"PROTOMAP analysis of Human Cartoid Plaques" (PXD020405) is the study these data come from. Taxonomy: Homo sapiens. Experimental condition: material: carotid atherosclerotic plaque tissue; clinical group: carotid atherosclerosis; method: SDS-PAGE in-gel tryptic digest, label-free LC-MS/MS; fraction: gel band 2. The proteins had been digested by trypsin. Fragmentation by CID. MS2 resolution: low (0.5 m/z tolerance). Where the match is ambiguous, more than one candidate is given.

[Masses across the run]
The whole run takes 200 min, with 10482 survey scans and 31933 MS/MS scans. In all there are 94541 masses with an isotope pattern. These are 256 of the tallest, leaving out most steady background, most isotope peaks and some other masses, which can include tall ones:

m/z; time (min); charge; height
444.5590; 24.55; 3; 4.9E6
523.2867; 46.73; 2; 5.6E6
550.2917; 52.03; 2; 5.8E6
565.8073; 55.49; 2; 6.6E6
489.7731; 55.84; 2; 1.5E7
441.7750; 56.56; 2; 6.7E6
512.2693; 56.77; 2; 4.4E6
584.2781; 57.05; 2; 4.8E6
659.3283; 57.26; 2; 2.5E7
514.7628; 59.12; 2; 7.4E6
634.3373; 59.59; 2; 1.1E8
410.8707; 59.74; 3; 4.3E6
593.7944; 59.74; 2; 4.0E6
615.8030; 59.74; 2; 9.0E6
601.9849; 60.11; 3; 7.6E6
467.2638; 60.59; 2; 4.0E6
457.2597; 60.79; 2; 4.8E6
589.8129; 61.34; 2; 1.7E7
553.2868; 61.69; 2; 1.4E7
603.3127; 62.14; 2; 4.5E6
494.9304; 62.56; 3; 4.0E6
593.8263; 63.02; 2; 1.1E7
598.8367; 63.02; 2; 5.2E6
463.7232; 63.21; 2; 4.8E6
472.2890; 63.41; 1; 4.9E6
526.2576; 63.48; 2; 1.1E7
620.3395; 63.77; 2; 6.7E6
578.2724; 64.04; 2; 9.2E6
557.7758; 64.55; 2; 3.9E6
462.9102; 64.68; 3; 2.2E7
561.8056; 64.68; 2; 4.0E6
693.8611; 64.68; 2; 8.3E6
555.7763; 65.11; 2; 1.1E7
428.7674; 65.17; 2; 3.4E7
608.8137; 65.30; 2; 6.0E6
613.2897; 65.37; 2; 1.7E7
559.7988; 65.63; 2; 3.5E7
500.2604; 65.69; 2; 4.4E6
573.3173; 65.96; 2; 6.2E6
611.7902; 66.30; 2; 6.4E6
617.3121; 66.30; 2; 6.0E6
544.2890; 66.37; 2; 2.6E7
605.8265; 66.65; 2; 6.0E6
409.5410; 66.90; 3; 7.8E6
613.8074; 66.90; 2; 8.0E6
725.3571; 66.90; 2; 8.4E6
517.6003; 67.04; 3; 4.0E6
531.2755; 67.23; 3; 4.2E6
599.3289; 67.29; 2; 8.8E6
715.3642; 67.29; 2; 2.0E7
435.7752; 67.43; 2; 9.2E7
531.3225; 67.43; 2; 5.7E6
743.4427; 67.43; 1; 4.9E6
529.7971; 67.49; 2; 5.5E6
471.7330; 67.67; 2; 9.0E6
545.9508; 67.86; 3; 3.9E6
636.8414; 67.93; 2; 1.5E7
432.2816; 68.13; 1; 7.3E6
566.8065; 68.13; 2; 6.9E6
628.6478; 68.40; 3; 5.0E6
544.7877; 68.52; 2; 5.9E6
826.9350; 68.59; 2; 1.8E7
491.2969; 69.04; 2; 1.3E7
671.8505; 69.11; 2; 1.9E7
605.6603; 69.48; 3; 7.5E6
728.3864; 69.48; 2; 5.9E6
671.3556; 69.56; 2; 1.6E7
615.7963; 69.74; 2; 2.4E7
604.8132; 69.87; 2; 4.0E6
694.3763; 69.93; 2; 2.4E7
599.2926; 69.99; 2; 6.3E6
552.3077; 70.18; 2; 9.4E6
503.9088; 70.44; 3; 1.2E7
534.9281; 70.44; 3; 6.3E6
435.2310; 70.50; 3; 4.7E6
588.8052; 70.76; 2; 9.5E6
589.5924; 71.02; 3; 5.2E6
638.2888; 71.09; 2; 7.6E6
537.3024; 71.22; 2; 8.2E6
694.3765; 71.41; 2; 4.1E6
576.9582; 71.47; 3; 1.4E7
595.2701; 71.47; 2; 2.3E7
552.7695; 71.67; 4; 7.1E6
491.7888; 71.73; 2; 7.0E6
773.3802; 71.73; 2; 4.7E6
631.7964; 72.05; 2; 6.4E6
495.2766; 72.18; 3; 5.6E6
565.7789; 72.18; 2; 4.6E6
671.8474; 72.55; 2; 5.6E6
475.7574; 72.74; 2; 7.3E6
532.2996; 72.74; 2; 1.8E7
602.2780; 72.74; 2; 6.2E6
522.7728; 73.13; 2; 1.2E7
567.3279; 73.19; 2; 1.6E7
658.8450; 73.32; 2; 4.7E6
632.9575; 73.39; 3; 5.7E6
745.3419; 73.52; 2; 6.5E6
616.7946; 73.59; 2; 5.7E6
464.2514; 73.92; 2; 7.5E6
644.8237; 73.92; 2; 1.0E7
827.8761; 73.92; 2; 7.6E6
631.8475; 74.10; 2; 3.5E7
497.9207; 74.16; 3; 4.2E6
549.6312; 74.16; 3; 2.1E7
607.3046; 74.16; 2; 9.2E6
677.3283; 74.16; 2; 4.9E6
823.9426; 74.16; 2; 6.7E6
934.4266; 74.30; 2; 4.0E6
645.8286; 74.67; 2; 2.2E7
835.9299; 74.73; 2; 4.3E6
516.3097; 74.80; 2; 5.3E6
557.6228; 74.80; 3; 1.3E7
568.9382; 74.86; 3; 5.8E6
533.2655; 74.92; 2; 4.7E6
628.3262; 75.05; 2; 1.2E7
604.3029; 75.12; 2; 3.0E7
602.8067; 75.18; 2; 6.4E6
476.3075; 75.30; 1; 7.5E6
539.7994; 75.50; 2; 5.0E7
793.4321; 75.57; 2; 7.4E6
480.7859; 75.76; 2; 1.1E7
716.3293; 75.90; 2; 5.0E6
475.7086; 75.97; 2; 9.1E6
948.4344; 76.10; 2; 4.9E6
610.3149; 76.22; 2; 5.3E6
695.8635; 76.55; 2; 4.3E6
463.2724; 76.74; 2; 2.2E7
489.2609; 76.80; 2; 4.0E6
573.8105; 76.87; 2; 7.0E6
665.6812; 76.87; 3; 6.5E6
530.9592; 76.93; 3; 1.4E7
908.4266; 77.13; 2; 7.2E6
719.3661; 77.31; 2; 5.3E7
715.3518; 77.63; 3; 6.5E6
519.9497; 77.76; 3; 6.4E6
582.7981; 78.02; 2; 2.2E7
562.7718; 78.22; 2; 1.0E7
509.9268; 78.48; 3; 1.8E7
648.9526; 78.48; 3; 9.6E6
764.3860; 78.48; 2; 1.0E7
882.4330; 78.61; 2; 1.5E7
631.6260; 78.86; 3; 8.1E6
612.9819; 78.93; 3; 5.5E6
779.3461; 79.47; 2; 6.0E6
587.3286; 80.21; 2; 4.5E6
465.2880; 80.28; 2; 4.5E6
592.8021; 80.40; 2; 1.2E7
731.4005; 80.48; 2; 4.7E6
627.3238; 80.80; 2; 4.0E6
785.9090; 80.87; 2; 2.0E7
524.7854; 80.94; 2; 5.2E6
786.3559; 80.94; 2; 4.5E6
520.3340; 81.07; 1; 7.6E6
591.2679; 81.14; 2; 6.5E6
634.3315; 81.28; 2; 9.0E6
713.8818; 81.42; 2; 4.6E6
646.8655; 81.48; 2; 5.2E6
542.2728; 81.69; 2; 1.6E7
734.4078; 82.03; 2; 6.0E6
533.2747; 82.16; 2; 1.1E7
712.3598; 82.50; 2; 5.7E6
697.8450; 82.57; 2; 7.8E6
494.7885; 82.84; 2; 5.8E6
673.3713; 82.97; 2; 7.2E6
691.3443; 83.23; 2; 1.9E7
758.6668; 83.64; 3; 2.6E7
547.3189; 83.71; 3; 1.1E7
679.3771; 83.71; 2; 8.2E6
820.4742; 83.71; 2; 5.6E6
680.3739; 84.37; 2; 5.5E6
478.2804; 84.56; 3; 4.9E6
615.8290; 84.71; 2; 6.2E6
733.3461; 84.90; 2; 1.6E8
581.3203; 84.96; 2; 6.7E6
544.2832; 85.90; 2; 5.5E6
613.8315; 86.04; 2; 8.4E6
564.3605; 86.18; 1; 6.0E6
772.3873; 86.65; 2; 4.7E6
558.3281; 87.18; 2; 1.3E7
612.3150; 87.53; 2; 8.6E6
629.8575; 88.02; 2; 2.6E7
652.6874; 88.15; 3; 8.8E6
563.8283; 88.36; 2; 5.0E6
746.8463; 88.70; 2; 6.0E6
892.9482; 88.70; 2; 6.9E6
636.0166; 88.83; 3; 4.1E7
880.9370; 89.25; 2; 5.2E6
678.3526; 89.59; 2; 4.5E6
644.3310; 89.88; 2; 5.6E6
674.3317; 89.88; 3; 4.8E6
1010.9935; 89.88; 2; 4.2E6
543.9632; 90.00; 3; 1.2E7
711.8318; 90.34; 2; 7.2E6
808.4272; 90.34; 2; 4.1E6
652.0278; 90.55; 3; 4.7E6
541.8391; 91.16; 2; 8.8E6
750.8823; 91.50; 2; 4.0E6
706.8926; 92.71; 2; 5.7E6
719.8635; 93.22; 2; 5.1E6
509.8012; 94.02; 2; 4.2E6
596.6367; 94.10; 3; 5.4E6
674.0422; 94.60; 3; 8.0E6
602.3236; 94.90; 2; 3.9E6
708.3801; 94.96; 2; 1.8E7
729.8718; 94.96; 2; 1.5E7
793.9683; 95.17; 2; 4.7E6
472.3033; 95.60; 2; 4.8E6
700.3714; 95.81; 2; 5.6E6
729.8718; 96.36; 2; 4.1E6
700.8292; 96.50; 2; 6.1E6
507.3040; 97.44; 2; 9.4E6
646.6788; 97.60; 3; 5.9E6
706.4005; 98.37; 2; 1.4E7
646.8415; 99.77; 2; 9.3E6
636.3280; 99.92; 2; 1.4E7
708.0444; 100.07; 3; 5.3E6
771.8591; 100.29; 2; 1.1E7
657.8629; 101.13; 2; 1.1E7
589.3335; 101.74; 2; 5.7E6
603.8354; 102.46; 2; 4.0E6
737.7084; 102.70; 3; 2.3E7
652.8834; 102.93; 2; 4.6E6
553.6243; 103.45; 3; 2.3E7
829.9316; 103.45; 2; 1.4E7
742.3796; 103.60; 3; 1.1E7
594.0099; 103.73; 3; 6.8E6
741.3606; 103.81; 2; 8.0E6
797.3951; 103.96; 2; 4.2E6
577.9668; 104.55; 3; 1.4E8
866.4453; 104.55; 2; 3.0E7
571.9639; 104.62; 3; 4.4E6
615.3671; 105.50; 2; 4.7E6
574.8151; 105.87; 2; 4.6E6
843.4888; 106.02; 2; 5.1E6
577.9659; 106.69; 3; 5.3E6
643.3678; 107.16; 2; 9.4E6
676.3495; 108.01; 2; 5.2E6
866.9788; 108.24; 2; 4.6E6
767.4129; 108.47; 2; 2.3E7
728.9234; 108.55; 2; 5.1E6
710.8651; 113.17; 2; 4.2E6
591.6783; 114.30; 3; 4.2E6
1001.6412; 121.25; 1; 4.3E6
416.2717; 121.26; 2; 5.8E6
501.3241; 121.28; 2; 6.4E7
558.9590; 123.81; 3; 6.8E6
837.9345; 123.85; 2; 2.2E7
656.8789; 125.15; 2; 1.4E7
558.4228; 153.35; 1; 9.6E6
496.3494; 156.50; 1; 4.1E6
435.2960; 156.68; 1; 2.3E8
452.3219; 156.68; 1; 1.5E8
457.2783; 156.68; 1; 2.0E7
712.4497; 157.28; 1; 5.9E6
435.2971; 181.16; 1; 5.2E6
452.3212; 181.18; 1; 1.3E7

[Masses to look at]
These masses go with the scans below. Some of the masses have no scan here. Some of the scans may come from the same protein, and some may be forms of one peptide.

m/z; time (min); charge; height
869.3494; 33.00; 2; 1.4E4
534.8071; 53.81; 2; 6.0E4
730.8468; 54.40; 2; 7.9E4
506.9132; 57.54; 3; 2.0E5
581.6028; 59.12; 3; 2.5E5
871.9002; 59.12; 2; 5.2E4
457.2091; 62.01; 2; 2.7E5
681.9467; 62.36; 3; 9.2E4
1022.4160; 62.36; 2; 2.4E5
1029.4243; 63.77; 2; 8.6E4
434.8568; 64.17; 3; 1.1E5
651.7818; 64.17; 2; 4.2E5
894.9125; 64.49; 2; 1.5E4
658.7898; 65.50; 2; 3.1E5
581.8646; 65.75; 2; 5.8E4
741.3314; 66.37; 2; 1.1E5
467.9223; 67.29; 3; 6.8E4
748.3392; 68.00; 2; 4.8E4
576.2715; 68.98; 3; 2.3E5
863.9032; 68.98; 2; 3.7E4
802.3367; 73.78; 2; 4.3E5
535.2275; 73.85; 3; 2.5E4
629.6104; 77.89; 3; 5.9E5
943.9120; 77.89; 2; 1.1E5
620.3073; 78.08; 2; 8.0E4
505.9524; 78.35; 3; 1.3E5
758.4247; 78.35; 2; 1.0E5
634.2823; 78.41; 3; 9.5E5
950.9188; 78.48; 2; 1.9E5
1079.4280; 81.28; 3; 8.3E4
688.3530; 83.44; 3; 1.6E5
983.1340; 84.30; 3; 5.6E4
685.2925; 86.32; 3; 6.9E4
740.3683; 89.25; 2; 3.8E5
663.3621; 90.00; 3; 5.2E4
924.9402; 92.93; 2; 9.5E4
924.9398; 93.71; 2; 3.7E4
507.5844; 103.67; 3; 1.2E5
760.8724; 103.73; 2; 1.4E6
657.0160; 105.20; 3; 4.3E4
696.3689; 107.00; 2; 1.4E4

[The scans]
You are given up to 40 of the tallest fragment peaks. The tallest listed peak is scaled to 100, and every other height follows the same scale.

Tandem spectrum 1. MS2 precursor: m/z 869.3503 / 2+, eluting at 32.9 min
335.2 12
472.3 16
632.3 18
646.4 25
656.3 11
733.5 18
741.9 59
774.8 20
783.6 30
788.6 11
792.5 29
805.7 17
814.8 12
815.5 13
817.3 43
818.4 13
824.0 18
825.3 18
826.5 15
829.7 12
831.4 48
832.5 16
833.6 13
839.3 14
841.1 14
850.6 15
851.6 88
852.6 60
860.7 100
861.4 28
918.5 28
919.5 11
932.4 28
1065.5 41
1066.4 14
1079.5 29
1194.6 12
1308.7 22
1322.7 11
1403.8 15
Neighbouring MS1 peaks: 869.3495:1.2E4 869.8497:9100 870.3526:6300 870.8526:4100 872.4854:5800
Best candidate: GPTC[+71.0371]NEFTGQC[+57.0215]HC[+57.0215]R (confidence 0.90)
Source protein: Laminin subunit beta-2 (LAMB2, P55268)
Peaks accounted for:
y2	335.2
y3	472.3
y4	632.3
y6	817.3
y7	918.5
y8	1065.5
y9	1194.6
y10	1308.7
y11^2	741.9
y12^2	792.5
y13^2	841.1
b12	1403.8
b6-17	656.3
prec-18^2	860.7
y6 13C	818.4
y7 13C	919.5
y8 13C	1066.4

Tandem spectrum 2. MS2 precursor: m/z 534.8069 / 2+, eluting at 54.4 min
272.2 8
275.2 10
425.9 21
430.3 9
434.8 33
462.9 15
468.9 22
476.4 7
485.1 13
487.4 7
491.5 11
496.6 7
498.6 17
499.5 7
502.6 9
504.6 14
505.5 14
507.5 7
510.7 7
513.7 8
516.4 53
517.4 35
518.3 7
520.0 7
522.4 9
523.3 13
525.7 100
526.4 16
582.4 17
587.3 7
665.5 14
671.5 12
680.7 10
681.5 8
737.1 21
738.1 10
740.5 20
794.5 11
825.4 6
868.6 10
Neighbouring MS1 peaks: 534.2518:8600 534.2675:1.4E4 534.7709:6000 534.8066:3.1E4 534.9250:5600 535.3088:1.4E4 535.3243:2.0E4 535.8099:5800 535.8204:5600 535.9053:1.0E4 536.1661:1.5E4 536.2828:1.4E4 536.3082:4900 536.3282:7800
Best candidate: VTQGTPQLPK (confidence 0.99)
Source protein: Synaptopodin (SYNPO, Q8N3V7)
Peaks accounted for:
y5	582.4
y7	740.5
y8	868.6
y8^2	434.8
b5	487.4
b8	825.4
y6-18	665.5
y9-18^2	476.4
prec-18^2	525.7

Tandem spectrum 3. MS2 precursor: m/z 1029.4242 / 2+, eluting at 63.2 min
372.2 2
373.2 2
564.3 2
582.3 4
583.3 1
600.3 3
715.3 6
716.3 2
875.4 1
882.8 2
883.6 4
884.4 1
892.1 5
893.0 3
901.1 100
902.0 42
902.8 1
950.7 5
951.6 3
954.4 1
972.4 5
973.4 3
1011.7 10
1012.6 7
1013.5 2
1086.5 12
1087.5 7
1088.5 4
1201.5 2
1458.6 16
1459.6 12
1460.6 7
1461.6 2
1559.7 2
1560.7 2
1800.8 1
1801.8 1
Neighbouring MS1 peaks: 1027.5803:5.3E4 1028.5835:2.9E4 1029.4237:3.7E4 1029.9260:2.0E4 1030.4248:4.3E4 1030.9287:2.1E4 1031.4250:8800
Best candidate: GTVPGSTPC[+57.0215]DPNSGSC[+71.0371]YC[+57.0215]K (confidence 0.35)
Source protein: Laminin subunit beta-2 (LAMB2, P55268), if the peptide is right
Peaks accounted for:
y7	875.4
y9	1086.5
y12	1458.6
y16^2	901.1
y17^2	950.7
b7	600.3
b7-18	582.3
b10-18	954.4
b7-18 13C	583.3
y9 13C	1087.5
y12 13C	1459.6

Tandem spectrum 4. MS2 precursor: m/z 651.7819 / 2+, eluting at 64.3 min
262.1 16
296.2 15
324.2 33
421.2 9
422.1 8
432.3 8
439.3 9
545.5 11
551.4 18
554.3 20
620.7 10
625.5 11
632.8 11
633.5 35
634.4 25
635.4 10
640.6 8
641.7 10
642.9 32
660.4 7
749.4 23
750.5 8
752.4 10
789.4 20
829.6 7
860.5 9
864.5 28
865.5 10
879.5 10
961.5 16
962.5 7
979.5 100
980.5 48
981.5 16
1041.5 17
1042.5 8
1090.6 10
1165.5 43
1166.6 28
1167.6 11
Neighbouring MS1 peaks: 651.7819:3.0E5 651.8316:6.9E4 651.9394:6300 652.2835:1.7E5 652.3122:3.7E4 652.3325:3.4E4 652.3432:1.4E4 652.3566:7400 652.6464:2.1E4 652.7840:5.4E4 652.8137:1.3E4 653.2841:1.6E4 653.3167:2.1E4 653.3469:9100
Best candidate: HWDDVVC[+57.0215]ESR (confidence 0.99)
Source protein: Laminin subunit beta-2 (LAMB2, P55268)
Peaks accounted for:
y2	262.1
y4	551.4
y6	749.4
y7	864.5
y8	979.5
y9	1165.5
b2	324.2
b3	439.3
b4	554.3
b6	752.4
b8	1041.5
y8-18	961.5
b3-18	421.2
a2	296.2
prec-18^2	642.9
y6 13C	750.5
y7 13C	865.5
y8 13C	980.5
b8 13C	1042.5
y9 13C	1166.6

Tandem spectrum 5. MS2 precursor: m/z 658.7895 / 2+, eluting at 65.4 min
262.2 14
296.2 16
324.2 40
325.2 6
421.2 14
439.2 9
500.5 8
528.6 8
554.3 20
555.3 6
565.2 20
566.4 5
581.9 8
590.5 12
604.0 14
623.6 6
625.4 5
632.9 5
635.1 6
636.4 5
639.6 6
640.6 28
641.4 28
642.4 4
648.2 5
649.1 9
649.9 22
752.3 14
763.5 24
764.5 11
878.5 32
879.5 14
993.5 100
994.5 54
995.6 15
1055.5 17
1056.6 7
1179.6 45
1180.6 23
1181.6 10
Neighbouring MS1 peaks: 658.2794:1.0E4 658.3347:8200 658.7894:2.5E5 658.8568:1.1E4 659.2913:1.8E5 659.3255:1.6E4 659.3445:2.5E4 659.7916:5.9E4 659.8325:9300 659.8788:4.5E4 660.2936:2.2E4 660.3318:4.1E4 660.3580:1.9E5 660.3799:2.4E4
Against scan 4, this peptide measures about 14.02 Da heavier. Recurring here: that scan's b2, b3, b4, b6 and y2. Moved by the same mass: scan 4's b8 to 1055.5, y4 to 565.2, y6 to 763.5, y7 to 878.5, y8 to 993.5.
Best candidate: HWDDVVC[+71.0371]ESR (confidence 0.75)
Source protein: Laminin subunit beta-2 (LAMB2, P55268), if the peptide is right
Peaks accounted for:
y2	262.2
y4	565.2
y6	763.5
y7	878.5
y8	993.5
y9	1179.6
y9^2	590.5
b2	324.2
b3	439.2
b4	554.3
b6	752.3
b8	1055.5
b3-18	421.2
b5-17	636.4
a2	296.2
a5	625.4
prec-18^2	649.9
b4 13C	555.3
y4 13C	566.4
y6 13C	764.5
y7 13C	879.5
y8 13C	994.5
b8 13C	1056.6
y9 13C	1180.6

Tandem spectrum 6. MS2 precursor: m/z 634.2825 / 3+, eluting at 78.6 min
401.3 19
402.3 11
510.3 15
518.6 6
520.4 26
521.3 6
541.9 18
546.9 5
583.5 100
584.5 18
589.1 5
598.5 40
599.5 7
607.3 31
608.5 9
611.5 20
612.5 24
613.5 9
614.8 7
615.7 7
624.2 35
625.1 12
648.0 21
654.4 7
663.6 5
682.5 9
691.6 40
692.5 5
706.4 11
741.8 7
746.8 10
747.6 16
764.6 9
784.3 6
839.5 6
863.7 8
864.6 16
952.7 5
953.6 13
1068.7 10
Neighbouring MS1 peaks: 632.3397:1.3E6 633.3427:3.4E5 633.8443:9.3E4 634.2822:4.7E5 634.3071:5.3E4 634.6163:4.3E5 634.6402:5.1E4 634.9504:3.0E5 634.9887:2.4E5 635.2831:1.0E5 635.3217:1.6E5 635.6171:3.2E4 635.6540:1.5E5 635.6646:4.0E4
Best candidate: unidentified

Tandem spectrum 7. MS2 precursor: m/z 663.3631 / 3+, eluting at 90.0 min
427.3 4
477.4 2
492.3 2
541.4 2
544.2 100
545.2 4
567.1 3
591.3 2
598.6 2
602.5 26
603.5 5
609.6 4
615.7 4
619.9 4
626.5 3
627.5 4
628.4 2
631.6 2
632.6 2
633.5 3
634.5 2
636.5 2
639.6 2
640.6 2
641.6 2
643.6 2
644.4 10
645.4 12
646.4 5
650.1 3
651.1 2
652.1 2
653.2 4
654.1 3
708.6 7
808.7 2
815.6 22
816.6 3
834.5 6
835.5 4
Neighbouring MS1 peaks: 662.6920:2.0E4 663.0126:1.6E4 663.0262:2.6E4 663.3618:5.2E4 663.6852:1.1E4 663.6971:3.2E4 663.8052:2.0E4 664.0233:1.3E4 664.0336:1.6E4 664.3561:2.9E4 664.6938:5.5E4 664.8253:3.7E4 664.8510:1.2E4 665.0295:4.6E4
Best candidate: no confident match

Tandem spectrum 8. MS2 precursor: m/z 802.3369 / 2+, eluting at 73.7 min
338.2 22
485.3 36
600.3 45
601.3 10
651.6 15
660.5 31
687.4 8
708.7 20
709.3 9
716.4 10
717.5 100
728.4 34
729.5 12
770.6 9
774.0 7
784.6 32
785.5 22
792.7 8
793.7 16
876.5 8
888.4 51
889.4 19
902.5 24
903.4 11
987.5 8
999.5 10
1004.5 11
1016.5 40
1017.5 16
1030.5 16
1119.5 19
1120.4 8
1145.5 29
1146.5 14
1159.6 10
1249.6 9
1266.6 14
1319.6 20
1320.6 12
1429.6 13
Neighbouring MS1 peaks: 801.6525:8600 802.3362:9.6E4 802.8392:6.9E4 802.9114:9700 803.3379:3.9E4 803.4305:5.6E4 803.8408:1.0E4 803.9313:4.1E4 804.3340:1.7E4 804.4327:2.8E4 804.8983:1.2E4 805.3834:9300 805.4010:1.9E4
Best candidate: GLNC[+71.0371]EQC[+57.0215]QDFYR (confidence 0.90)
Source protein: Laminin subunit beta-2 (LAMB2, P55268)
Peaks accounted for:
y2	338.2
y3	485.3
y4	600.3
y5	728.4
y6	888.4
y7	1016.5
y8	1145.5
y9	1319.6
y9^2	660.5
y10^2	717.5
y11^2	774.0
b6	716.4
b7	876.5
b8	1004.5
b9	1119.5
b10	1266.6
b11	1429.6
y7-17	999.5
b8-17	987.5
b10-17	1249.6
prec-18^2	793.7
y4 13C	601.3
y5 13C	729.5
y6 13C	889.4
y7 13C	1017.5
b9 13C	1120.4
y8 13C	1146.5
y9 13C	1320.6

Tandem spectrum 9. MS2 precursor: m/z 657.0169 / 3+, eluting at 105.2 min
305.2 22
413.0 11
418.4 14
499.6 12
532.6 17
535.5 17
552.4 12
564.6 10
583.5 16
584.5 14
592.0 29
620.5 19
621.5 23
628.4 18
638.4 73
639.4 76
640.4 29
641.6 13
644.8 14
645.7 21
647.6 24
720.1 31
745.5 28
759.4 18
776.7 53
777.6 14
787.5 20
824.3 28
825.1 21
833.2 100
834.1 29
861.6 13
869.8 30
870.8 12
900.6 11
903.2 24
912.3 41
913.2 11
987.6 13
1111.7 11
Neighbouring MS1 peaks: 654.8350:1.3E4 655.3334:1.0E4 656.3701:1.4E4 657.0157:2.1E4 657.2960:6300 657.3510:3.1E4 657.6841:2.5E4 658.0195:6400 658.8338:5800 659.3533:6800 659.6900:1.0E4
Best candidate: GRDQGPNVC[+71.0371]ALQQILGTK (confidence 0.75)
Source protein: Periostin (POSTN, Q15063), if the peptide is right
Peaks accounted for:
y3	305.2
y4	418.4
y7	787.5
y8	900.6
y17^3	638.4
b8	824.3
b8^2	413.0
b9^2	499.6
b10^2	535.5
b11^2	592.0
b13^2	720.1
b14^2	776.7
b15^2	833.2
b16^2	861.6
b17^2	912.3

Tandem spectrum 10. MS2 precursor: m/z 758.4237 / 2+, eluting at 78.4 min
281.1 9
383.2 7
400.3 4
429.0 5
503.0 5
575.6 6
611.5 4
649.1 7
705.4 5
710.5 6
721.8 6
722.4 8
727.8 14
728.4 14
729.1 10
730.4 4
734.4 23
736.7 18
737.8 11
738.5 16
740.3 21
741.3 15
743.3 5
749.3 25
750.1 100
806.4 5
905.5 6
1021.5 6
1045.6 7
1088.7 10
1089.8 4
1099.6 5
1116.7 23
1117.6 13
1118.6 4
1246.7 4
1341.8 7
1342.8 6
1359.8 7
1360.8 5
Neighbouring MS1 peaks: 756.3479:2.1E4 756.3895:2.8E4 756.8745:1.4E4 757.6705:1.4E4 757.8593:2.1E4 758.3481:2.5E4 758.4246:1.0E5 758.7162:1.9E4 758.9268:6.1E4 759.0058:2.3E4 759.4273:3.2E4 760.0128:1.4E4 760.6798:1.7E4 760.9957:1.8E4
Best candidate: RIQNVVTSFAPQR (confidence 0.99)
Source protein: Laminin subunit beta-2 (LAMB2, P55268)
Peaks accounted for:
y3	400.3
y6	705.4
y7	806.4
y8	905.5
y9^2	503.0
y11	1246.7
y12	1359.8
b5	611.5
b6	710.5
b9	1045.6
b10	1116.7
y3-17	383.2
b10-17	1099.6
a10	1088.7
prec-18^2	749.3
b10 13C	1117.6
y12 13C	1360.8

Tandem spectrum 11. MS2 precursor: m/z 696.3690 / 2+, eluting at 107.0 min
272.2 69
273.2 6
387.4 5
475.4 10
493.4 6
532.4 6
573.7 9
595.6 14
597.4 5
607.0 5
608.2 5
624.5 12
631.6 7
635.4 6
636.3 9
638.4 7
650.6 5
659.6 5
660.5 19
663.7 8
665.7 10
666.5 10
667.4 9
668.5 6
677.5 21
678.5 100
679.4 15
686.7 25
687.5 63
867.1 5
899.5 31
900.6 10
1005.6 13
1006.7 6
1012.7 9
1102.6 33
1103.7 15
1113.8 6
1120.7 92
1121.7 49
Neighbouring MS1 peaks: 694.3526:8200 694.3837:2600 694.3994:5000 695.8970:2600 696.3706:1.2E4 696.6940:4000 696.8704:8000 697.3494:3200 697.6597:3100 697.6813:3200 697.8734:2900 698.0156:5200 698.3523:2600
Best candidate: [+27.9949]-LHTLGDNLLDPR (confidence 0.85)
Source protein: Laminin subunit beta-2 (LAMB2, P55268)
Peaks accounted for:
y2	272.2
y3	387.4
y8	899.5
y9	1012.7
y10	1113.8
b4	493.4
b9	1005.6
b10	1120.7
b4-18	475.4
b5-18	532.4
b10-18	1102.6
prec-18^2	687.5
y8 13C	900.6
b9 13C	1006.7
b10-18 13C	1103.7
b10 13C	1121.7

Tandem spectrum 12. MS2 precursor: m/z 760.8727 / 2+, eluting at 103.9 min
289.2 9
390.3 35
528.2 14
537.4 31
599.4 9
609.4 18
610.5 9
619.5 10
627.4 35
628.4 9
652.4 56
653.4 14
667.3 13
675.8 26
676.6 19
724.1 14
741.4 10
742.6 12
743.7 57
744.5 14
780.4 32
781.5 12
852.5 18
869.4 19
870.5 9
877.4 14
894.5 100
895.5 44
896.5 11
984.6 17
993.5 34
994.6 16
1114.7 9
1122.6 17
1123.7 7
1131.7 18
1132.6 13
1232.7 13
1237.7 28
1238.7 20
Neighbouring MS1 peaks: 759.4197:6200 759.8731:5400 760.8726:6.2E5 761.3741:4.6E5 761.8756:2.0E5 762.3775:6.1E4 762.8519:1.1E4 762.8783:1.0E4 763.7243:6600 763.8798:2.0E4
Best candidate: GLIDEVNQDFTNR (confidence 0.99)
Source protein: Fibrinogen alpha chain (FGA, P02671)
Peaks accounted for:
y2	289.2
y3	390.3
y4	537.4
y5	652.4
y6	780.4
y7	894.5
y8	993.5
y9	1122.6
y10	1237.7
y10^2	619.5
y11^2	675.8
b5	528.2
b6	627.4
b7	741.4
b8	869.4
b9	984.6
b10	1131.7
b11	1232.7
y7-17	877.4
b6-18	609.4
b8-17	852.5
a6	599.4
b6-18 13C	610.5
b6 13C	628.4
y5 13C	653.4
y6 13C	781.5
b8 13C	870.5
y7 13C	895.5
y8 13C	994.6
y9 13C	1123.7
b10 13C	1132.6
y10 13C	1238.7

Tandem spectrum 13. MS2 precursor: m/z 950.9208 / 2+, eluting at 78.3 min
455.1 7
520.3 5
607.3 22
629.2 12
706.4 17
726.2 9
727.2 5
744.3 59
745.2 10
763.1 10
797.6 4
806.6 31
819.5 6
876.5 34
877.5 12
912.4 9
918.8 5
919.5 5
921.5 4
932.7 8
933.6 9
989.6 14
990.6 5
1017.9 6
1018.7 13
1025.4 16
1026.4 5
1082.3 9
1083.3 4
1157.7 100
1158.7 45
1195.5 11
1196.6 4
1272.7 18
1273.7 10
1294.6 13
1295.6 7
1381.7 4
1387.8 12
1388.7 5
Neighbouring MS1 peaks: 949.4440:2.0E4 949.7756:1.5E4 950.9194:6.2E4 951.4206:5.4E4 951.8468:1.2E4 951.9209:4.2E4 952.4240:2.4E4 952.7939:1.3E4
Best candidate: C[+71.0371]DSHDDPALGLVSGQC[+57.0215]R (confidence 0.75)
Source protein: Laminin subunit beta-2 (LAMB2, P55268), if the peptide is right
Peaks accounted for:
y4	520.3
y5	607.3
y6	706.4
y7	819.5
y8	876.5
y9	989.6
y11	1157.7
y12	1272.7
y13	1387.8
y14^2	763.1
y15^2	806.6
b5	629.2
b6	744.3
b8	912.4
b9	1025.4
b10	1082.3
b11	1195.5
b12	1294.6
b13	1381.7
b6-18	726.2
b6 13C	745.2
y8 13C	877.5
y9 13C	990.6
b9 13C	1026.4
b10 13C	1083.3
y11 13C	1158.7
b11 13C	1196.6
y12 13C	1273.7
b12 13C	1295.6
y13 13C	1388.7

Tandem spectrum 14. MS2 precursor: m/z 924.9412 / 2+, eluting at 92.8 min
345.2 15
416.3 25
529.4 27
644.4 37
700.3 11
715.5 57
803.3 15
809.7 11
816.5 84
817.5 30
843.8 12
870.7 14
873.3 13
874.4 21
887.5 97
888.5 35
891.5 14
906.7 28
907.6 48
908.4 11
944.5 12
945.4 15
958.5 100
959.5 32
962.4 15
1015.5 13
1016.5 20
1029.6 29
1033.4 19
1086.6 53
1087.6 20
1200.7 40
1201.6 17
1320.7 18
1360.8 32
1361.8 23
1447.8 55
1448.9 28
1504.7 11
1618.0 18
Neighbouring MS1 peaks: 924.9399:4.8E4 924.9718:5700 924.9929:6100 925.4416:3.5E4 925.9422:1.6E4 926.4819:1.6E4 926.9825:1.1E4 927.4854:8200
Best candidate: C[+71.0371]GGLSC[+57.0215]NGAAATADLALGR (confidence 0.70)
Source protein: Laminin subunit beta-2 (LAMB2, P55268), if the peptide is right
Peaks accounted for:
y3	345.2
y4	416.3
y5	529.4
y6	644.4
y7	715.5
y8	816.5
y9	887.5
y10	958.5
y11	1029.6
y12	1086.6
y13	1200.7
y14	1360.8
y15	1447.8
y17^2	809.7
b9	891.5
b10	962.4
b11	1033.4
b14	1320.7
b16	1504.7
b8-17	803.3
b9-18	873.3
b9-17	874.4
b10-18	944.5
b10-17	945.4
b11-18	1015.5
b11-17	1016.5
y8 13C	817.5
y9 13C	888.5
y10 13C	959.5
y12 13C	1087.6
y13 13C	1201.6
y14 13C	1361.8
y15 13C	1448.9

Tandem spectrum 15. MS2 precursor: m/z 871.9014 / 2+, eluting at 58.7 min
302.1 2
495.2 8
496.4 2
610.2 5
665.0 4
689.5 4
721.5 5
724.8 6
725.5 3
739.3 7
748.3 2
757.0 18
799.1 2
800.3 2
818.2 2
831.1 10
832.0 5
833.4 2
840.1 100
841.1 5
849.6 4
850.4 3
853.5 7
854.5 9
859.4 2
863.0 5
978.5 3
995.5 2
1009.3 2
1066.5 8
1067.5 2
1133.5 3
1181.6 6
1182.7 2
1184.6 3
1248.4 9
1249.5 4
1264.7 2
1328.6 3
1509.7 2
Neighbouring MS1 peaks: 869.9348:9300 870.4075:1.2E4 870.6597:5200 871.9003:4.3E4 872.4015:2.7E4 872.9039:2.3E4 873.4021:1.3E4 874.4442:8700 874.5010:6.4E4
Best candidate: TEALM[+15.9949]DAQKEDFNSK (confidence 0.99)
Source protein: Laminin subunit beta-2 (LAMB2, P55268)
Peaks accounted for:
y4	495.2
y5	610.2
y6	739.3
y8	995.5
y9	1066.5
y10	1181.6
y11	1328.6
y11^2	665.0
y13^2	757.0
b3	302.1
b7	748.3
b10	1133.5
b11	1248.4
b13	1509.7
y8-17	978.5
b8-17	859.4
prec-18^2	863.0
y4 13C	496.4
y9 13C	1067.5
y10 13C	1182.7
b11 13C	1249.5

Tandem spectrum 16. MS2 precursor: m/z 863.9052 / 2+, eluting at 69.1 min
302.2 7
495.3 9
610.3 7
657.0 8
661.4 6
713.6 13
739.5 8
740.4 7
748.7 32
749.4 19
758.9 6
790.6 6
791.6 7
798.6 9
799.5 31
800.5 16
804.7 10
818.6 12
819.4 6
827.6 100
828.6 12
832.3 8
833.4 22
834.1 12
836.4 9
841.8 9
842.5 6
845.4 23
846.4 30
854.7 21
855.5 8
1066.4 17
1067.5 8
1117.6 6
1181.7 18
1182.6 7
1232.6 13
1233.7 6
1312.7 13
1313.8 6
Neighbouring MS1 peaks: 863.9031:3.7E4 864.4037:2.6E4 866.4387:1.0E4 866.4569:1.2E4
Relative to scan 15, this peptide measures about 15.99 Da lighter. Recurring here: scan 15's b3, y4, y5, y6 and y10. Shifted by that mass, divided by the ion's charge: that scan's b10 to 1117.6, b11 to 1232.6, y11 to 1312.7, y11^2 to 657.0, y13^2 to 748.7.
Best candidate: TEALMDAQKEDFNSK (confidence 0.99)
Source protein: Laminin subunit beta-2 (LAMB2, P55268)
Peaks accounted for:
y4	495.3
y5	610.3
y6	739.5
y10	1181.7
y11	1312.7
y11^2	657.0
y12^2	713.6
y13^2	748.7
b3	302.2
b6	661.4
b10	1117.6
b11	1232.6
y14-18^2	804.7
b8-18	842.5
y10 13C	1182.6
b11 13C	1233.7
y11 13C	1313.8

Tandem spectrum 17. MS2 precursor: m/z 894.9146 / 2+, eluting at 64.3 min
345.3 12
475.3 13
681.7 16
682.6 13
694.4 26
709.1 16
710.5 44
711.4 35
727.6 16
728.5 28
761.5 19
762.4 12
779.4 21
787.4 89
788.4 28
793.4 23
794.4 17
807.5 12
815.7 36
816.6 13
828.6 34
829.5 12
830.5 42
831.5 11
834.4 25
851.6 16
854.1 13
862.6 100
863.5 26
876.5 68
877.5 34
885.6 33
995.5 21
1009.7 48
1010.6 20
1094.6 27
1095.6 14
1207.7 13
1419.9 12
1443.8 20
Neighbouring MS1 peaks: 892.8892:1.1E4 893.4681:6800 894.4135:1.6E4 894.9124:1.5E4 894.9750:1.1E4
Best candidate: AEDQHLVEM[+15.9949]EDTLNK selected as M+1 (confidence 0.80)
Source protein: CAP-Gly domain-containing linker protein 1 (CLIP1, P30622), if the peptide is right
Peaks accounted for:
y4	475.3
y8	995.5
y9	1094.6
y10	1207.7
b6	694.4
b7	793.4
prec-18^2	885.6
y9 13C	1095.6

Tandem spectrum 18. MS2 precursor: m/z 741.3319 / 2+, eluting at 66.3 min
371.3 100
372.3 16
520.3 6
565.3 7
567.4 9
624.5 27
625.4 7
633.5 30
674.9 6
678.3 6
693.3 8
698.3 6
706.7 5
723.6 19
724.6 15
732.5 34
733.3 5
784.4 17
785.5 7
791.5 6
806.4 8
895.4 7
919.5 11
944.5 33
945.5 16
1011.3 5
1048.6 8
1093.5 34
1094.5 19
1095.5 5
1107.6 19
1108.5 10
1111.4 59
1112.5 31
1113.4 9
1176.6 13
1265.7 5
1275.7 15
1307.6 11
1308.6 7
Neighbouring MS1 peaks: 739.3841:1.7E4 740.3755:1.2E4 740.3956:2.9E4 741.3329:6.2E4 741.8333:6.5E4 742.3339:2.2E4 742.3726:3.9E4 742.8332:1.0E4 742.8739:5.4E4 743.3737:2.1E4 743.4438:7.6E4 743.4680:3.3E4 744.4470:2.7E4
Best candidate: SEGTYC[+57.0215]C[+57.0215]GPVPVR (confidence 0.99)
Source protein: Protein-glutamine gamma-glutamyltransferase 2 (TGM2, P21980)
Peaks accounted for:
y3	371.3
y5	567.4
y6	624.5
y7	784.4
y8	944.5
y9	1107.6
y11	1265.7
y11^2	633.5
b6	698.3
b10	1111.4
b12	1307.6
b5-18	520.3
b10-18	1093.5
prec-18^2	732.5
y3 13C	372.3
y6 13C	625.4
y7 13C	785.5
y8 13C	945.5
b10-18 13C	1094.5
y9 13C	1108.5
b10 13C	1112.5
b12 13C	1308.6

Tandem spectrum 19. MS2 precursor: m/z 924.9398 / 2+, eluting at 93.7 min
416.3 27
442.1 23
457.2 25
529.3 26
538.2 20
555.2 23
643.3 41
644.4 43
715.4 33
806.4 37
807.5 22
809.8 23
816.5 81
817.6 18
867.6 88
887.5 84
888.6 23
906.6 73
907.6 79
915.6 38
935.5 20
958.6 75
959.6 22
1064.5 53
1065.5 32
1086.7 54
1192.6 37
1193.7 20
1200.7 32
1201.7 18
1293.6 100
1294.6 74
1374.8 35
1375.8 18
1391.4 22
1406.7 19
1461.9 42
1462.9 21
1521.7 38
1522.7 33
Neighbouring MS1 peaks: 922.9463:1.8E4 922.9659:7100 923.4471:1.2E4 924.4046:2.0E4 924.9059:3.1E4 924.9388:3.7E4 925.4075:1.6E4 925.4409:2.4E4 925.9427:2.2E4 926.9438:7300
Best candidate: C[+57.0215]GGLSC[+71.0371]NGAAATADLALGR (confidence 0.90)
Source protein: Laminin subunit beta-2 (LAMB2, P55268)
Peaks accounted for:
y4	416.3
y5	529.3
y6	644.4
y7	715.4
y8	816.5
y9	887.5
y10	958.6
y12	1086.7
y13	1200.7
y14	1374.8
y15	1461.9
b5-18	457.2
prec-18^2	915.6
y8 13C	817.6
y9 13C	888.6
y10 13C	959.6
y13 13C	1201.7
y14 13C	1375.8
y15 13C	1462.9

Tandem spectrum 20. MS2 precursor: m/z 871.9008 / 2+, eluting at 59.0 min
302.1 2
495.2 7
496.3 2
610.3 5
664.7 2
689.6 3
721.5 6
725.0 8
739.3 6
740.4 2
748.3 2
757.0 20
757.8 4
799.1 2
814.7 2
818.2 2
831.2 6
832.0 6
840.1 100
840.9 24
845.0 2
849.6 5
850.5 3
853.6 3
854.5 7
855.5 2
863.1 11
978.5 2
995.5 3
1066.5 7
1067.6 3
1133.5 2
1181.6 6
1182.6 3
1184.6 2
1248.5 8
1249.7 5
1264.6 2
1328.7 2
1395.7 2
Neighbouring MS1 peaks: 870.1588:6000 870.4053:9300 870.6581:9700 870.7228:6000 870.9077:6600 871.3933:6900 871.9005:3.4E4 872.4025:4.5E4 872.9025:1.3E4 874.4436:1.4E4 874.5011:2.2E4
The same precursor as scan 15 and at about the same time. Recurring here: scan 15's y4, y5, y6, y8, y9, y10, y11 and y13^2.
Best candidate: TEALM[+15.9949]DAQKEDFNSK (confidence 0.99)
Source protein: Laminin subunit beta-2 (LAMB2, P55268)
Peaks accounted for:
y4	495.2
y5	610.3
y6	739.3
y8	995.5
y9	1066.5
y10	1181.6
y11	1328.7
y13^2	757.0
b3	302.1
b7	748.3
b10	1133.5
b11	1248.5
b12	1395.7
y7-18	849.6
y8-17	978.5
prec-18^2	863.1
y4 13C	496.3
y6 13C	740.4
y9 13C	1067.6
y10 13C	1182.6
b11 13C	1249.7

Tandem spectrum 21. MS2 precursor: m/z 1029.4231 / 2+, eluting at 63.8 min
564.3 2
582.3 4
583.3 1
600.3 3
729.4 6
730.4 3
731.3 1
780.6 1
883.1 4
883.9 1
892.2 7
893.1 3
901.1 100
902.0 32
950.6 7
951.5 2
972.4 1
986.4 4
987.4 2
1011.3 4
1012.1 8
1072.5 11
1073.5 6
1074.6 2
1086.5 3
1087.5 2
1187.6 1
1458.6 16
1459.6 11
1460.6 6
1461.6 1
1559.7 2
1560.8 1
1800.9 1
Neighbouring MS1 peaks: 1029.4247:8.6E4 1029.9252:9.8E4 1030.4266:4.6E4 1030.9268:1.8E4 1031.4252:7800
Best candidate: GTVPGSTPC[+71.0371]DPNSGSC[+57.0215]YC[+57.0215]K (confidence 0.40)
Source protein: Laminin subunit beta-2 (LAMB2, P55268), if the peptide is right
Peaks accounted for:
y9	1072.5
y12	1458.6
y13	1559.7
y16^2	901.1
y17^2	950.6
b7	600.3
b10	986.4
b7-18	582.3
b10 13C	987.4
y9 13C	1073.5
y12 13C	1459.6
y13 13C	1560.8

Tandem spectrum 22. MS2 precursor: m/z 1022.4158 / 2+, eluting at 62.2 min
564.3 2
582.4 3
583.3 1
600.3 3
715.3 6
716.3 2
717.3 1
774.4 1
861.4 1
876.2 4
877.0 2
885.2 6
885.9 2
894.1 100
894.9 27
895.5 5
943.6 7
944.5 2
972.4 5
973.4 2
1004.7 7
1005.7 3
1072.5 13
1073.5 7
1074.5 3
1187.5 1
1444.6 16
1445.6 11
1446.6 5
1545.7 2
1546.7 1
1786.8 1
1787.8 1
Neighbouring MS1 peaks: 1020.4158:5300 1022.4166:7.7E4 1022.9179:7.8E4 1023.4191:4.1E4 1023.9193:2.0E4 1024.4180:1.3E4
Best candidate: GTVPGSTPC[+57.0215]DPNSGSC[+57.0215]YC[+57.0215]K (confidence 0.99)
Source protein: Laminin subunit beta-2 (LAMB2, P55268)
Peaks accounted for:
y5	717.3
y6	774.4
y7	861.4
y9	1072.5
y12	1444.6
y16^2	894.1
y17^2	943.6
b7	600.3
b10	972.4
b7-18	582.4
b10 13C	973.4
y9 13C	1073.5
y12 13C	1445.6

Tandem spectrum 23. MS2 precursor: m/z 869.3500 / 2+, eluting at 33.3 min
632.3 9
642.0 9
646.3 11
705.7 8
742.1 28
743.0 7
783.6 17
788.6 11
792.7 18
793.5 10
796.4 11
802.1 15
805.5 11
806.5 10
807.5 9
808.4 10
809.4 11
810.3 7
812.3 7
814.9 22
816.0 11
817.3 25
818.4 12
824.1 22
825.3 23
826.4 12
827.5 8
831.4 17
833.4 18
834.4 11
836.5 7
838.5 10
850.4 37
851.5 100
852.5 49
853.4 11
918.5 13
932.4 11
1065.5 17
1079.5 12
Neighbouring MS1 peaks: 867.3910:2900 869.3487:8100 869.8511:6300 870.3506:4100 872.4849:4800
Best candidate: GPTC[+71.0371]NEFTGQC[+57.0215]HC[+57.0215]R (confidence 0.35)
Source protein: Laminin subunit beta-2 (LAMB2, P55268), if the peptide is right
Peaks accounted for:
y4	632.3
y6	817.3
y7	918.5
y8	1065.5
y11^2	742.1
y6 13C	818.4

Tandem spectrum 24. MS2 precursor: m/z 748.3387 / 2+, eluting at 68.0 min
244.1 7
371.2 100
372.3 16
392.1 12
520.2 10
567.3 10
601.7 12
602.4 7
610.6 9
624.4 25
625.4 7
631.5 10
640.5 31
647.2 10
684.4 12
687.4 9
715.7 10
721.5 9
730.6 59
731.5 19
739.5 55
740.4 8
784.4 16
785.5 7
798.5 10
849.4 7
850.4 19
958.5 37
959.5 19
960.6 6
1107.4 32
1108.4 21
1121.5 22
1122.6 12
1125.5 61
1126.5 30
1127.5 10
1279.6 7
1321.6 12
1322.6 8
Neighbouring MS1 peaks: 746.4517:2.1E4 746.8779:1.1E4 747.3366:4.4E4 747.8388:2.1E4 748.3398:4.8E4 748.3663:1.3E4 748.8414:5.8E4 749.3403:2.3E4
Relative to scan 18, the neutral mass is about 14.01 Da heavier. Shared peaks include scan 18's y3, y5, y6 and y7. Shifted by that mass: scan 18's b10 to 1125.5, b12 to 1321.6, y8 to 958.5, y9 to 1121.5, y11 to 1279.6.
Best candidate: SEGTYC[+71.0371]C[+57.0215]GPVPVR (confidence 0.90)
Source protein: Protein-glutamine gamma-glutamyltransferase 2 (TGM2, P21980)
Peaks accounted for:
y3	371.2
y5	567.3
y6	624.4
y7	784.4
y8	958.5
y9	1121.5
y11	1279.6
y11^2	640.5
b10	1125.5
b12	1321.6
y11-18^2	631.5
b5-18	520.2
b10-18	1107.4
prec-18^2	739.5
y3 13C	372.3
y6 13C	625.4
y7 13C	785.5
y8 13C	959.5
b10-18 13C	1108.4
y9 13C	1122.6
b10 13C	1126.5
b12 13C	1322.6

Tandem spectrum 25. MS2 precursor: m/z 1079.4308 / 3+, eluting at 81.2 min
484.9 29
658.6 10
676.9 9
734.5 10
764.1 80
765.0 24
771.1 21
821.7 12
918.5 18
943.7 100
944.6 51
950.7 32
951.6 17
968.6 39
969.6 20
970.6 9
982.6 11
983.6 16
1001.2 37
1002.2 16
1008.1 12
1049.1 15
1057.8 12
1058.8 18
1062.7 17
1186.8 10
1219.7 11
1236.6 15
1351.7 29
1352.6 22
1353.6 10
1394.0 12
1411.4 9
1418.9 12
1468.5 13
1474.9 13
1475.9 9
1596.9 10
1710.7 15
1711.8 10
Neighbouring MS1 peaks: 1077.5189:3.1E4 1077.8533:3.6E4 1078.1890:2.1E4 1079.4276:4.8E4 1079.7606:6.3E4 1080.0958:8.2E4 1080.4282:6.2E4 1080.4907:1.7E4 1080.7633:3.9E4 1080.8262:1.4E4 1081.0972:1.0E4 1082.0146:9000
Best candidate: C[+57.0215]QLC[+71.0371]EC[+57.0215]SGNIDPM[+15.9949]DPDAC[+57.0215]DPHTGQC[+57.0215]LR (confidence 0.25) / C[+57.0215]QLC[+71.0371]EC[+57.0215]SGNIDP[+15.9949]MDPDAC[+57.0215]DPHTGQC[+57.0215]LR (confidence 0.15)
Source protein: Laminin subunit beta-2 (LAMB2, P55268), if the peptide is right
Fragments explained for the first candidate:
y6	734.5
y8	968.6
y8^2	484.9
y13^2	764.1
y14^2	821.7
y16^2	943.7
y17^2	1001.2
y18^2	1057.8
y21^2	1186.8
y25^2	1474.9
y25^3	983.6
b10	1236.6
b11	1351.7
b14	1710.7
y8 13C	969.6
b11 13C	1352.6
b14 13C	1711.8

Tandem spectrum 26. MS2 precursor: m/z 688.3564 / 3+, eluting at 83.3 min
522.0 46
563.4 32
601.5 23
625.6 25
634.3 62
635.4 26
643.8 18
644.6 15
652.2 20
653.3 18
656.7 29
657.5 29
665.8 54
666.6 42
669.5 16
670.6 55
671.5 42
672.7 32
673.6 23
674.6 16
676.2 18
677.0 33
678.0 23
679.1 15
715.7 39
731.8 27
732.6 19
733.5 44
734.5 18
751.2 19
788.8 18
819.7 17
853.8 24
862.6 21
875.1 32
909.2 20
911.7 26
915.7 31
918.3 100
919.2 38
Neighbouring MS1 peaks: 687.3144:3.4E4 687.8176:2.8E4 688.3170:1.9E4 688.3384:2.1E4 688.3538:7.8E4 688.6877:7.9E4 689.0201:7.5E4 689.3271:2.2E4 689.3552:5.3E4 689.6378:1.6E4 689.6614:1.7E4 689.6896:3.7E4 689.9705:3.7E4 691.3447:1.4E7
Best candidate: VEEESITKGDLEVATVSEK (confidence 0.90)
Source protein: a variant or close relative of CAP-Gly domain-containing linker protein 1 (CLIP1, P30622)
Peaks accounted for:
y5	563.4
y6	634.3
y7	733.5
y8	862.6
y16^2	853.8
y17^2	918.3
b11^2	601.5
b12^2	665.8
b13^2	715.7
b14^2	751.2
y6 13C	635.4
y7 13C	734.5

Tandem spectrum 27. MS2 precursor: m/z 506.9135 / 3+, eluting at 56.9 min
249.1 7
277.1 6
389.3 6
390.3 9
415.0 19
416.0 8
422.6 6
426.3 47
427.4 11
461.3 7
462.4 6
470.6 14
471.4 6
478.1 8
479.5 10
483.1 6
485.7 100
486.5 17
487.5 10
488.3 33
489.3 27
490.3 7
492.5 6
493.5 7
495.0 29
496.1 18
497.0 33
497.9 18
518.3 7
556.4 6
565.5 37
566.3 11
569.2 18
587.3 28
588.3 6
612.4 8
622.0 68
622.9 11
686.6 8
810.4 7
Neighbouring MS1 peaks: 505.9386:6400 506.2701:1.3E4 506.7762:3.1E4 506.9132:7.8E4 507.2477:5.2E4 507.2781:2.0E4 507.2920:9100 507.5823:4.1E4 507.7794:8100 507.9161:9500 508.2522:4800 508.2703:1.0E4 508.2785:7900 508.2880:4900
Best candidate: M[+15.9949]ELERPGGN[+0.9840]EITR (confidence 0.90)
Source protein: Fibrinogen alpha chain (FGA, P02671)
Peaks accounted for:
y3	389.3
y4	518.3
y8^2	422.6
y10^2	565.5
y11^2	622.0
y12^2	686.6
b2	277.1
b3	390.3
a2	249.1
b7^2 or y11^3	415.0

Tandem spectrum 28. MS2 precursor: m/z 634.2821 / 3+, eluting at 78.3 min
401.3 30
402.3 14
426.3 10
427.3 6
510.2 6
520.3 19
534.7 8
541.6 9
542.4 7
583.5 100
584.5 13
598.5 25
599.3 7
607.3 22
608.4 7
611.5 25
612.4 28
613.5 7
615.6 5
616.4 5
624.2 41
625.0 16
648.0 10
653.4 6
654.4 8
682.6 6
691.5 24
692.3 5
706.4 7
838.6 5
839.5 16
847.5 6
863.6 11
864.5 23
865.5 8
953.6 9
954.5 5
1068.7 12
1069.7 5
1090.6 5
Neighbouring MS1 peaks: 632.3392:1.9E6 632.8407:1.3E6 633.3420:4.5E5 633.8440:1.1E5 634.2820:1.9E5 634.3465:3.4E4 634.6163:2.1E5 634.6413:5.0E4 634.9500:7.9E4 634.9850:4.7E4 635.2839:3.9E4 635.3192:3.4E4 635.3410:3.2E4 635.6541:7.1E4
Best candidate: C[+71.0371]DSHDDPALGLVSGQC[+57.0215]R (confidence 0.35)
Source protein: Laminin subunit beta-2 (LAMB2, P55268), if the peptide is right
Peaks accounted for:
y4	520.3
y5	607.3
y6	706.4
b10^2	541.6
b11^2	598.5
b12^2	648.0
b13^2	691.5
y5 13C	608.4

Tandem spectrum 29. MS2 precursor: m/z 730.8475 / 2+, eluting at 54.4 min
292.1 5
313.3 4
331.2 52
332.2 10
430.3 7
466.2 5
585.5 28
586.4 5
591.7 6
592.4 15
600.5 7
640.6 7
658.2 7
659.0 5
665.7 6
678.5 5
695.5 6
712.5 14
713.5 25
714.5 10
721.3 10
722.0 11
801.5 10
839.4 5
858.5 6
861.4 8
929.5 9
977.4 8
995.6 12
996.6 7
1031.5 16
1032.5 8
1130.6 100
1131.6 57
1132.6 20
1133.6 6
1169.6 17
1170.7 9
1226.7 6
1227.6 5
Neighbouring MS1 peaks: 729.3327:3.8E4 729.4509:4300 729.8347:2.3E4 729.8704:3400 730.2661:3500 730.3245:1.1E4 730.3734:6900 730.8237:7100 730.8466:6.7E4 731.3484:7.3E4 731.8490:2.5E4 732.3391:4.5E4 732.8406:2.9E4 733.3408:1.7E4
Best candidate: YQC[+71.0371]HEEGLVPSK (confidence 0.75)
Source protein: Laminin subunit beta-2 (LAMB2, P55268), if the peptide is right
Peaks accounted for:
y3	331.2
y4	430.3
y6	600.5
y8	858.5
y9	995.6
y10	1169.6
y10^2	585.5
b2	292.1
b3	466.2
b6	861.4
b8	1031.5
b9	1130.6
b10	1227.6
y3-18	313.3
y7-17	712.5
y9-18	977.4
prec-18^2	722.0
y9 13C	996.6
b8 13C	1032.5
b9 13C	1131.6
y10 13C	1170.7

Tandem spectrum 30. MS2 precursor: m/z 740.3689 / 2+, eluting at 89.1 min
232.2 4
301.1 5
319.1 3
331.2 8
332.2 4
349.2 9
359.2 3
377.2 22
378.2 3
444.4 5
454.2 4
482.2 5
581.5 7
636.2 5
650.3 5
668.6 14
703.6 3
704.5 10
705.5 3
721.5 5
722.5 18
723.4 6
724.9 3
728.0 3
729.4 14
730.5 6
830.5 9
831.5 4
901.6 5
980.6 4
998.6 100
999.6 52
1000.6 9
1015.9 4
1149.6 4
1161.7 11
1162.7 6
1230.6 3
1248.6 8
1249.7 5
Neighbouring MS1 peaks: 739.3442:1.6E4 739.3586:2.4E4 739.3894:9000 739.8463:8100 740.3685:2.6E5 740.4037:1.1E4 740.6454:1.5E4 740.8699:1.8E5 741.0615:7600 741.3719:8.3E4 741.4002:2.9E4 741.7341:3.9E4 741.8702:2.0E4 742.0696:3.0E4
Best candidate: GSC[+71.0371]YPATGDLLVGR (confidence 0.90)
Source protein: Laminin subunit beta-2 (LAMB2, P55268)
Peaks accounted for:
y2	232.2
y3	331.2
y4	444.4
y7	729.4
y8	830.5
y9	901.6
y10	998.6
y11	1161.7
y11^2	581.5
y12^2	668.6
b3	319.1
b4	482.2
b6	650.3
b11	1149.6
b12	1248.6
y10-18	980.6
b3-18	301.1
b12-18	1230.6
a4	454.2
y7 13C	730.5
y8 13C	831.5
y10 13C	999.6
y11 13C	1162.7
b12 13C	1249.7

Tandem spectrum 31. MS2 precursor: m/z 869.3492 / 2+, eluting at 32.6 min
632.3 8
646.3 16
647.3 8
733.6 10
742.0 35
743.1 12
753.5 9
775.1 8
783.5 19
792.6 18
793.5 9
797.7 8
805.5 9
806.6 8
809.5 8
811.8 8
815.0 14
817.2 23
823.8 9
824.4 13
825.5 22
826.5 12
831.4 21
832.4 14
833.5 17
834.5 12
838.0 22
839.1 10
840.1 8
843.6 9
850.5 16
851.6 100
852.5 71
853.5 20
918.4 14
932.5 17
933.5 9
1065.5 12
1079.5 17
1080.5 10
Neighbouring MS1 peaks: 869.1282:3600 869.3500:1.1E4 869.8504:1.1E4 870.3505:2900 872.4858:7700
Best candidate: GPTC[+57.0215]NEFTGQC[+57.0215]HC[+71.0371]R (confidence 0.40)
Source protein: Laminin subunit beta-2 (LAMB2, P55268), if the peptide is right
Peaks accounted for:
y4	646.3
y6	831.4
y7	932.5
y8	1079.5
y11^2	742.0
y12^2	792.6
y4 13C	647.3
y6 13C	832.4
y7 13C	933.5
y8 13C	1080.5

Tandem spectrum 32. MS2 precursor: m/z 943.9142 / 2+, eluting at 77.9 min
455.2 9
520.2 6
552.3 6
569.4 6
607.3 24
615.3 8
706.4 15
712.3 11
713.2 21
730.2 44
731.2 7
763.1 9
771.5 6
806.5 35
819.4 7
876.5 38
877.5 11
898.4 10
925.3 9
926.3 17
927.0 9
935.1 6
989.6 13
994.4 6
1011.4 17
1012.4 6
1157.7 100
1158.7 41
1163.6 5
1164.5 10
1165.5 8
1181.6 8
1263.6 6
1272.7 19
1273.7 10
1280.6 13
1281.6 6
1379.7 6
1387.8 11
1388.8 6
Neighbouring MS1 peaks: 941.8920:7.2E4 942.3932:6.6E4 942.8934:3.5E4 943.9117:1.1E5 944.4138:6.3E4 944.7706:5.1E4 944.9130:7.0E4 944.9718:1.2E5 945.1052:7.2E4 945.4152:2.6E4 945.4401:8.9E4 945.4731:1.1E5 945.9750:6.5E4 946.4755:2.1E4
Best candidate: C[+57.0215]DSHDDPALGLVSGQC[+57.0215]R (confidence 0.99)
Source protein: Laminin subunit beta-2 (LAMB2, P55268)
Peaks accounted for:
y4	520.2
y5	607.3
y6	706.4
y7	819.4
y8	876.5
y9	989.6
y11	1157.7
y12	1272.7
y13	1387.8
y14^2	763.1
y15^2	806.5
b5	615.3
b6	730.2
b8	898.4
b9	1011.4
b11	1181.6
b12	1280.6
b6-18	712.3
b9-17	994.4
b11-18	1163.6
b12-17	1263.6
b6-17 or b14^2	713.2
prec-18^2	935.1
b6 13C	731.2
y8 13C	877.5
b9 13C	1012.4
y11 13C	1158.7
y12 13C	1273.7
b12 13C	1281.6
y13 13C	1388.8

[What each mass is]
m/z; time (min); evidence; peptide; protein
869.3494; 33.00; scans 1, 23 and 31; GPTC[+71.0371]NEFTGQC[+57.0215]HC[+57.0215]R; LAMB2
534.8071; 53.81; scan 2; VTQGTPQLPK; SYNPO
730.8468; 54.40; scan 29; YQC[+71.0371]HEEGLVPSK (uncertain); LAMB2, if the peptide is right
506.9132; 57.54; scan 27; M[+15.9949]ELERPGGN[+0.9840]EITR; FGA
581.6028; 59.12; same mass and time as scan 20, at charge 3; TEALM[+15.9949]DAQKEDFNSK; LAMB2
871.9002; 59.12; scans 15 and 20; TEALM[+15.9949]DAQKEDFNSK; LAMB2
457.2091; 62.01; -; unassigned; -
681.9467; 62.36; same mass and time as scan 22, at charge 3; GTVPGSTPC[+57.0215]DPNSGSC[+57.0215]YC[+57.0215]K; LAMB2
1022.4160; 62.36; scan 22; GTVPGSTPC[+57.0215]DPNSGSC[+57.0215]YC[+57.0215]K; LAMB2
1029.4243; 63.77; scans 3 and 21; GTVPGSTPC[+71.0371]DPNSGSC[+57.0215]YC[+57.0215]K (only a guess); LAMB2, if the peptide is right
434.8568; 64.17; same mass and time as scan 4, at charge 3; HWDDVVC[+57.0215]ESR; LAMB2
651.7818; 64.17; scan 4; HWDDVVC[+57.0215]ESR; LAMB2
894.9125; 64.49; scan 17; AEDQHLVEM[+15.9949]EDTLNK selected as M+1 (uncertain); CLIP1, if the peptide is right
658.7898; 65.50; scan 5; HWDDVVC[+71.0371]ESR (uncertain); LAMB2, if the peptide is right
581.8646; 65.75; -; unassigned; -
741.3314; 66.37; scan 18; SEGTYC[+57.0215]C[+57.0215]GPVPVR; TGM2
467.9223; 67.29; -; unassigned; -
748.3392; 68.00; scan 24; SEGTYC[+71.0371]C[+57.0215]GPVPVR; TGM2
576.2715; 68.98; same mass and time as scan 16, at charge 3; TEALMDAQKEDFNSK; LAMB2
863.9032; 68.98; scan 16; TEALMDAQKEDFNSK; LAMB2
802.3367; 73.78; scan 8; GLNC[+71.0371]EQC[+57.0215]QDFYR; LAMB2
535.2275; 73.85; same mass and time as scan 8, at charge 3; GLNC[+71.0371]EQC[+57.0215]QDFYR; LAMB2
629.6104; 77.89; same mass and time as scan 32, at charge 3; C[+57.0215]DSHDDPALGLVSGQC[+57.0215]R; LAMB2
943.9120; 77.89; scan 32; C[+57.0215]DSHDDPALGLVSGQC[+57.0215]R; LAMB2
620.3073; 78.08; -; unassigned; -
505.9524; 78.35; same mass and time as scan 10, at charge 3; RIQNVVTSFAPQR; LAMB2
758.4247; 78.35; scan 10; RIQNVVTSFAPQR; LAMB2
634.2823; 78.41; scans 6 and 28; C[+71.0371]DSHDDPALGLVSGQC[+57.0215]R (only a guess); LAMB2, if the peptide is right
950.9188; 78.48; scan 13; C[+71.0371]DSHDDPALGLVSGQC[+57.0215]R (uncertain); LAMB2, if the peptide is right
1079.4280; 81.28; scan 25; C[+57.0215]QLC[+71.0371]EC[+57.0215]SGNIDPM[+15.9949]DPDAC[+57.0215]DPHTGQC[+57.0215]LR (only a guess); LAMB2, if the peptide is right
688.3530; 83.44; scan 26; VEEESITKGDLEVATVSEK; a variant or close relative of CLIP1
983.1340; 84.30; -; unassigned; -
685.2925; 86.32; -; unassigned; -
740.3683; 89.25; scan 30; GSC[+71.0371]YPATGDLLVGR; LAMB2
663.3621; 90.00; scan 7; unassigned; -
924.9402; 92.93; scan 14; C[+71.0371]GGLSC[+57.0215]NGAAATADLALGR (uncertain); LAMB2, if the peptide is right
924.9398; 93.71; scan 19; C[+57.0215]GGLSC[+71.0371]NGAAATADLALGR; LAMB2
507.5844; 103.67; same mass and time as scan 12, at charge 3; GLIDEVNQDFTNR; FGA
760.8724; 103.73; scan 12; GLIDEVNQDFTNR; FGA
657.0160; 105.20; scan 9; GRDQGPNVC[+71.0371]ALQQILGTK (uncertain); POSTN, if the peptide is right
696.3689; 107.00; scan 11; [+27.9949]-LHTLGDNLLDPR; LAMB2

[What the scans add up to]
- Scans 1, 4, 8, 10, 11, 15, 16, 19, 20, 22, 30 and 32: 10 peptides of Laminin subunit beta-2 (LAMB2, P55268). These scans cover residues 45-58, 107-119, 196-205, 252-263, 318-329, 423-439, 476-494, 1104-1117, 1368-1382 and 1437-1455 of its 1798 residues. Scans 3, 5, 13, 14, 21, 23, 25, 28, 29 and 31 may belong here too.
- Scans 12 and 27: 2 peptides of Fibrinogen alpha chain (FGA, P02671). These scans cover residues 72-84 and 259-271 of its 866 residues.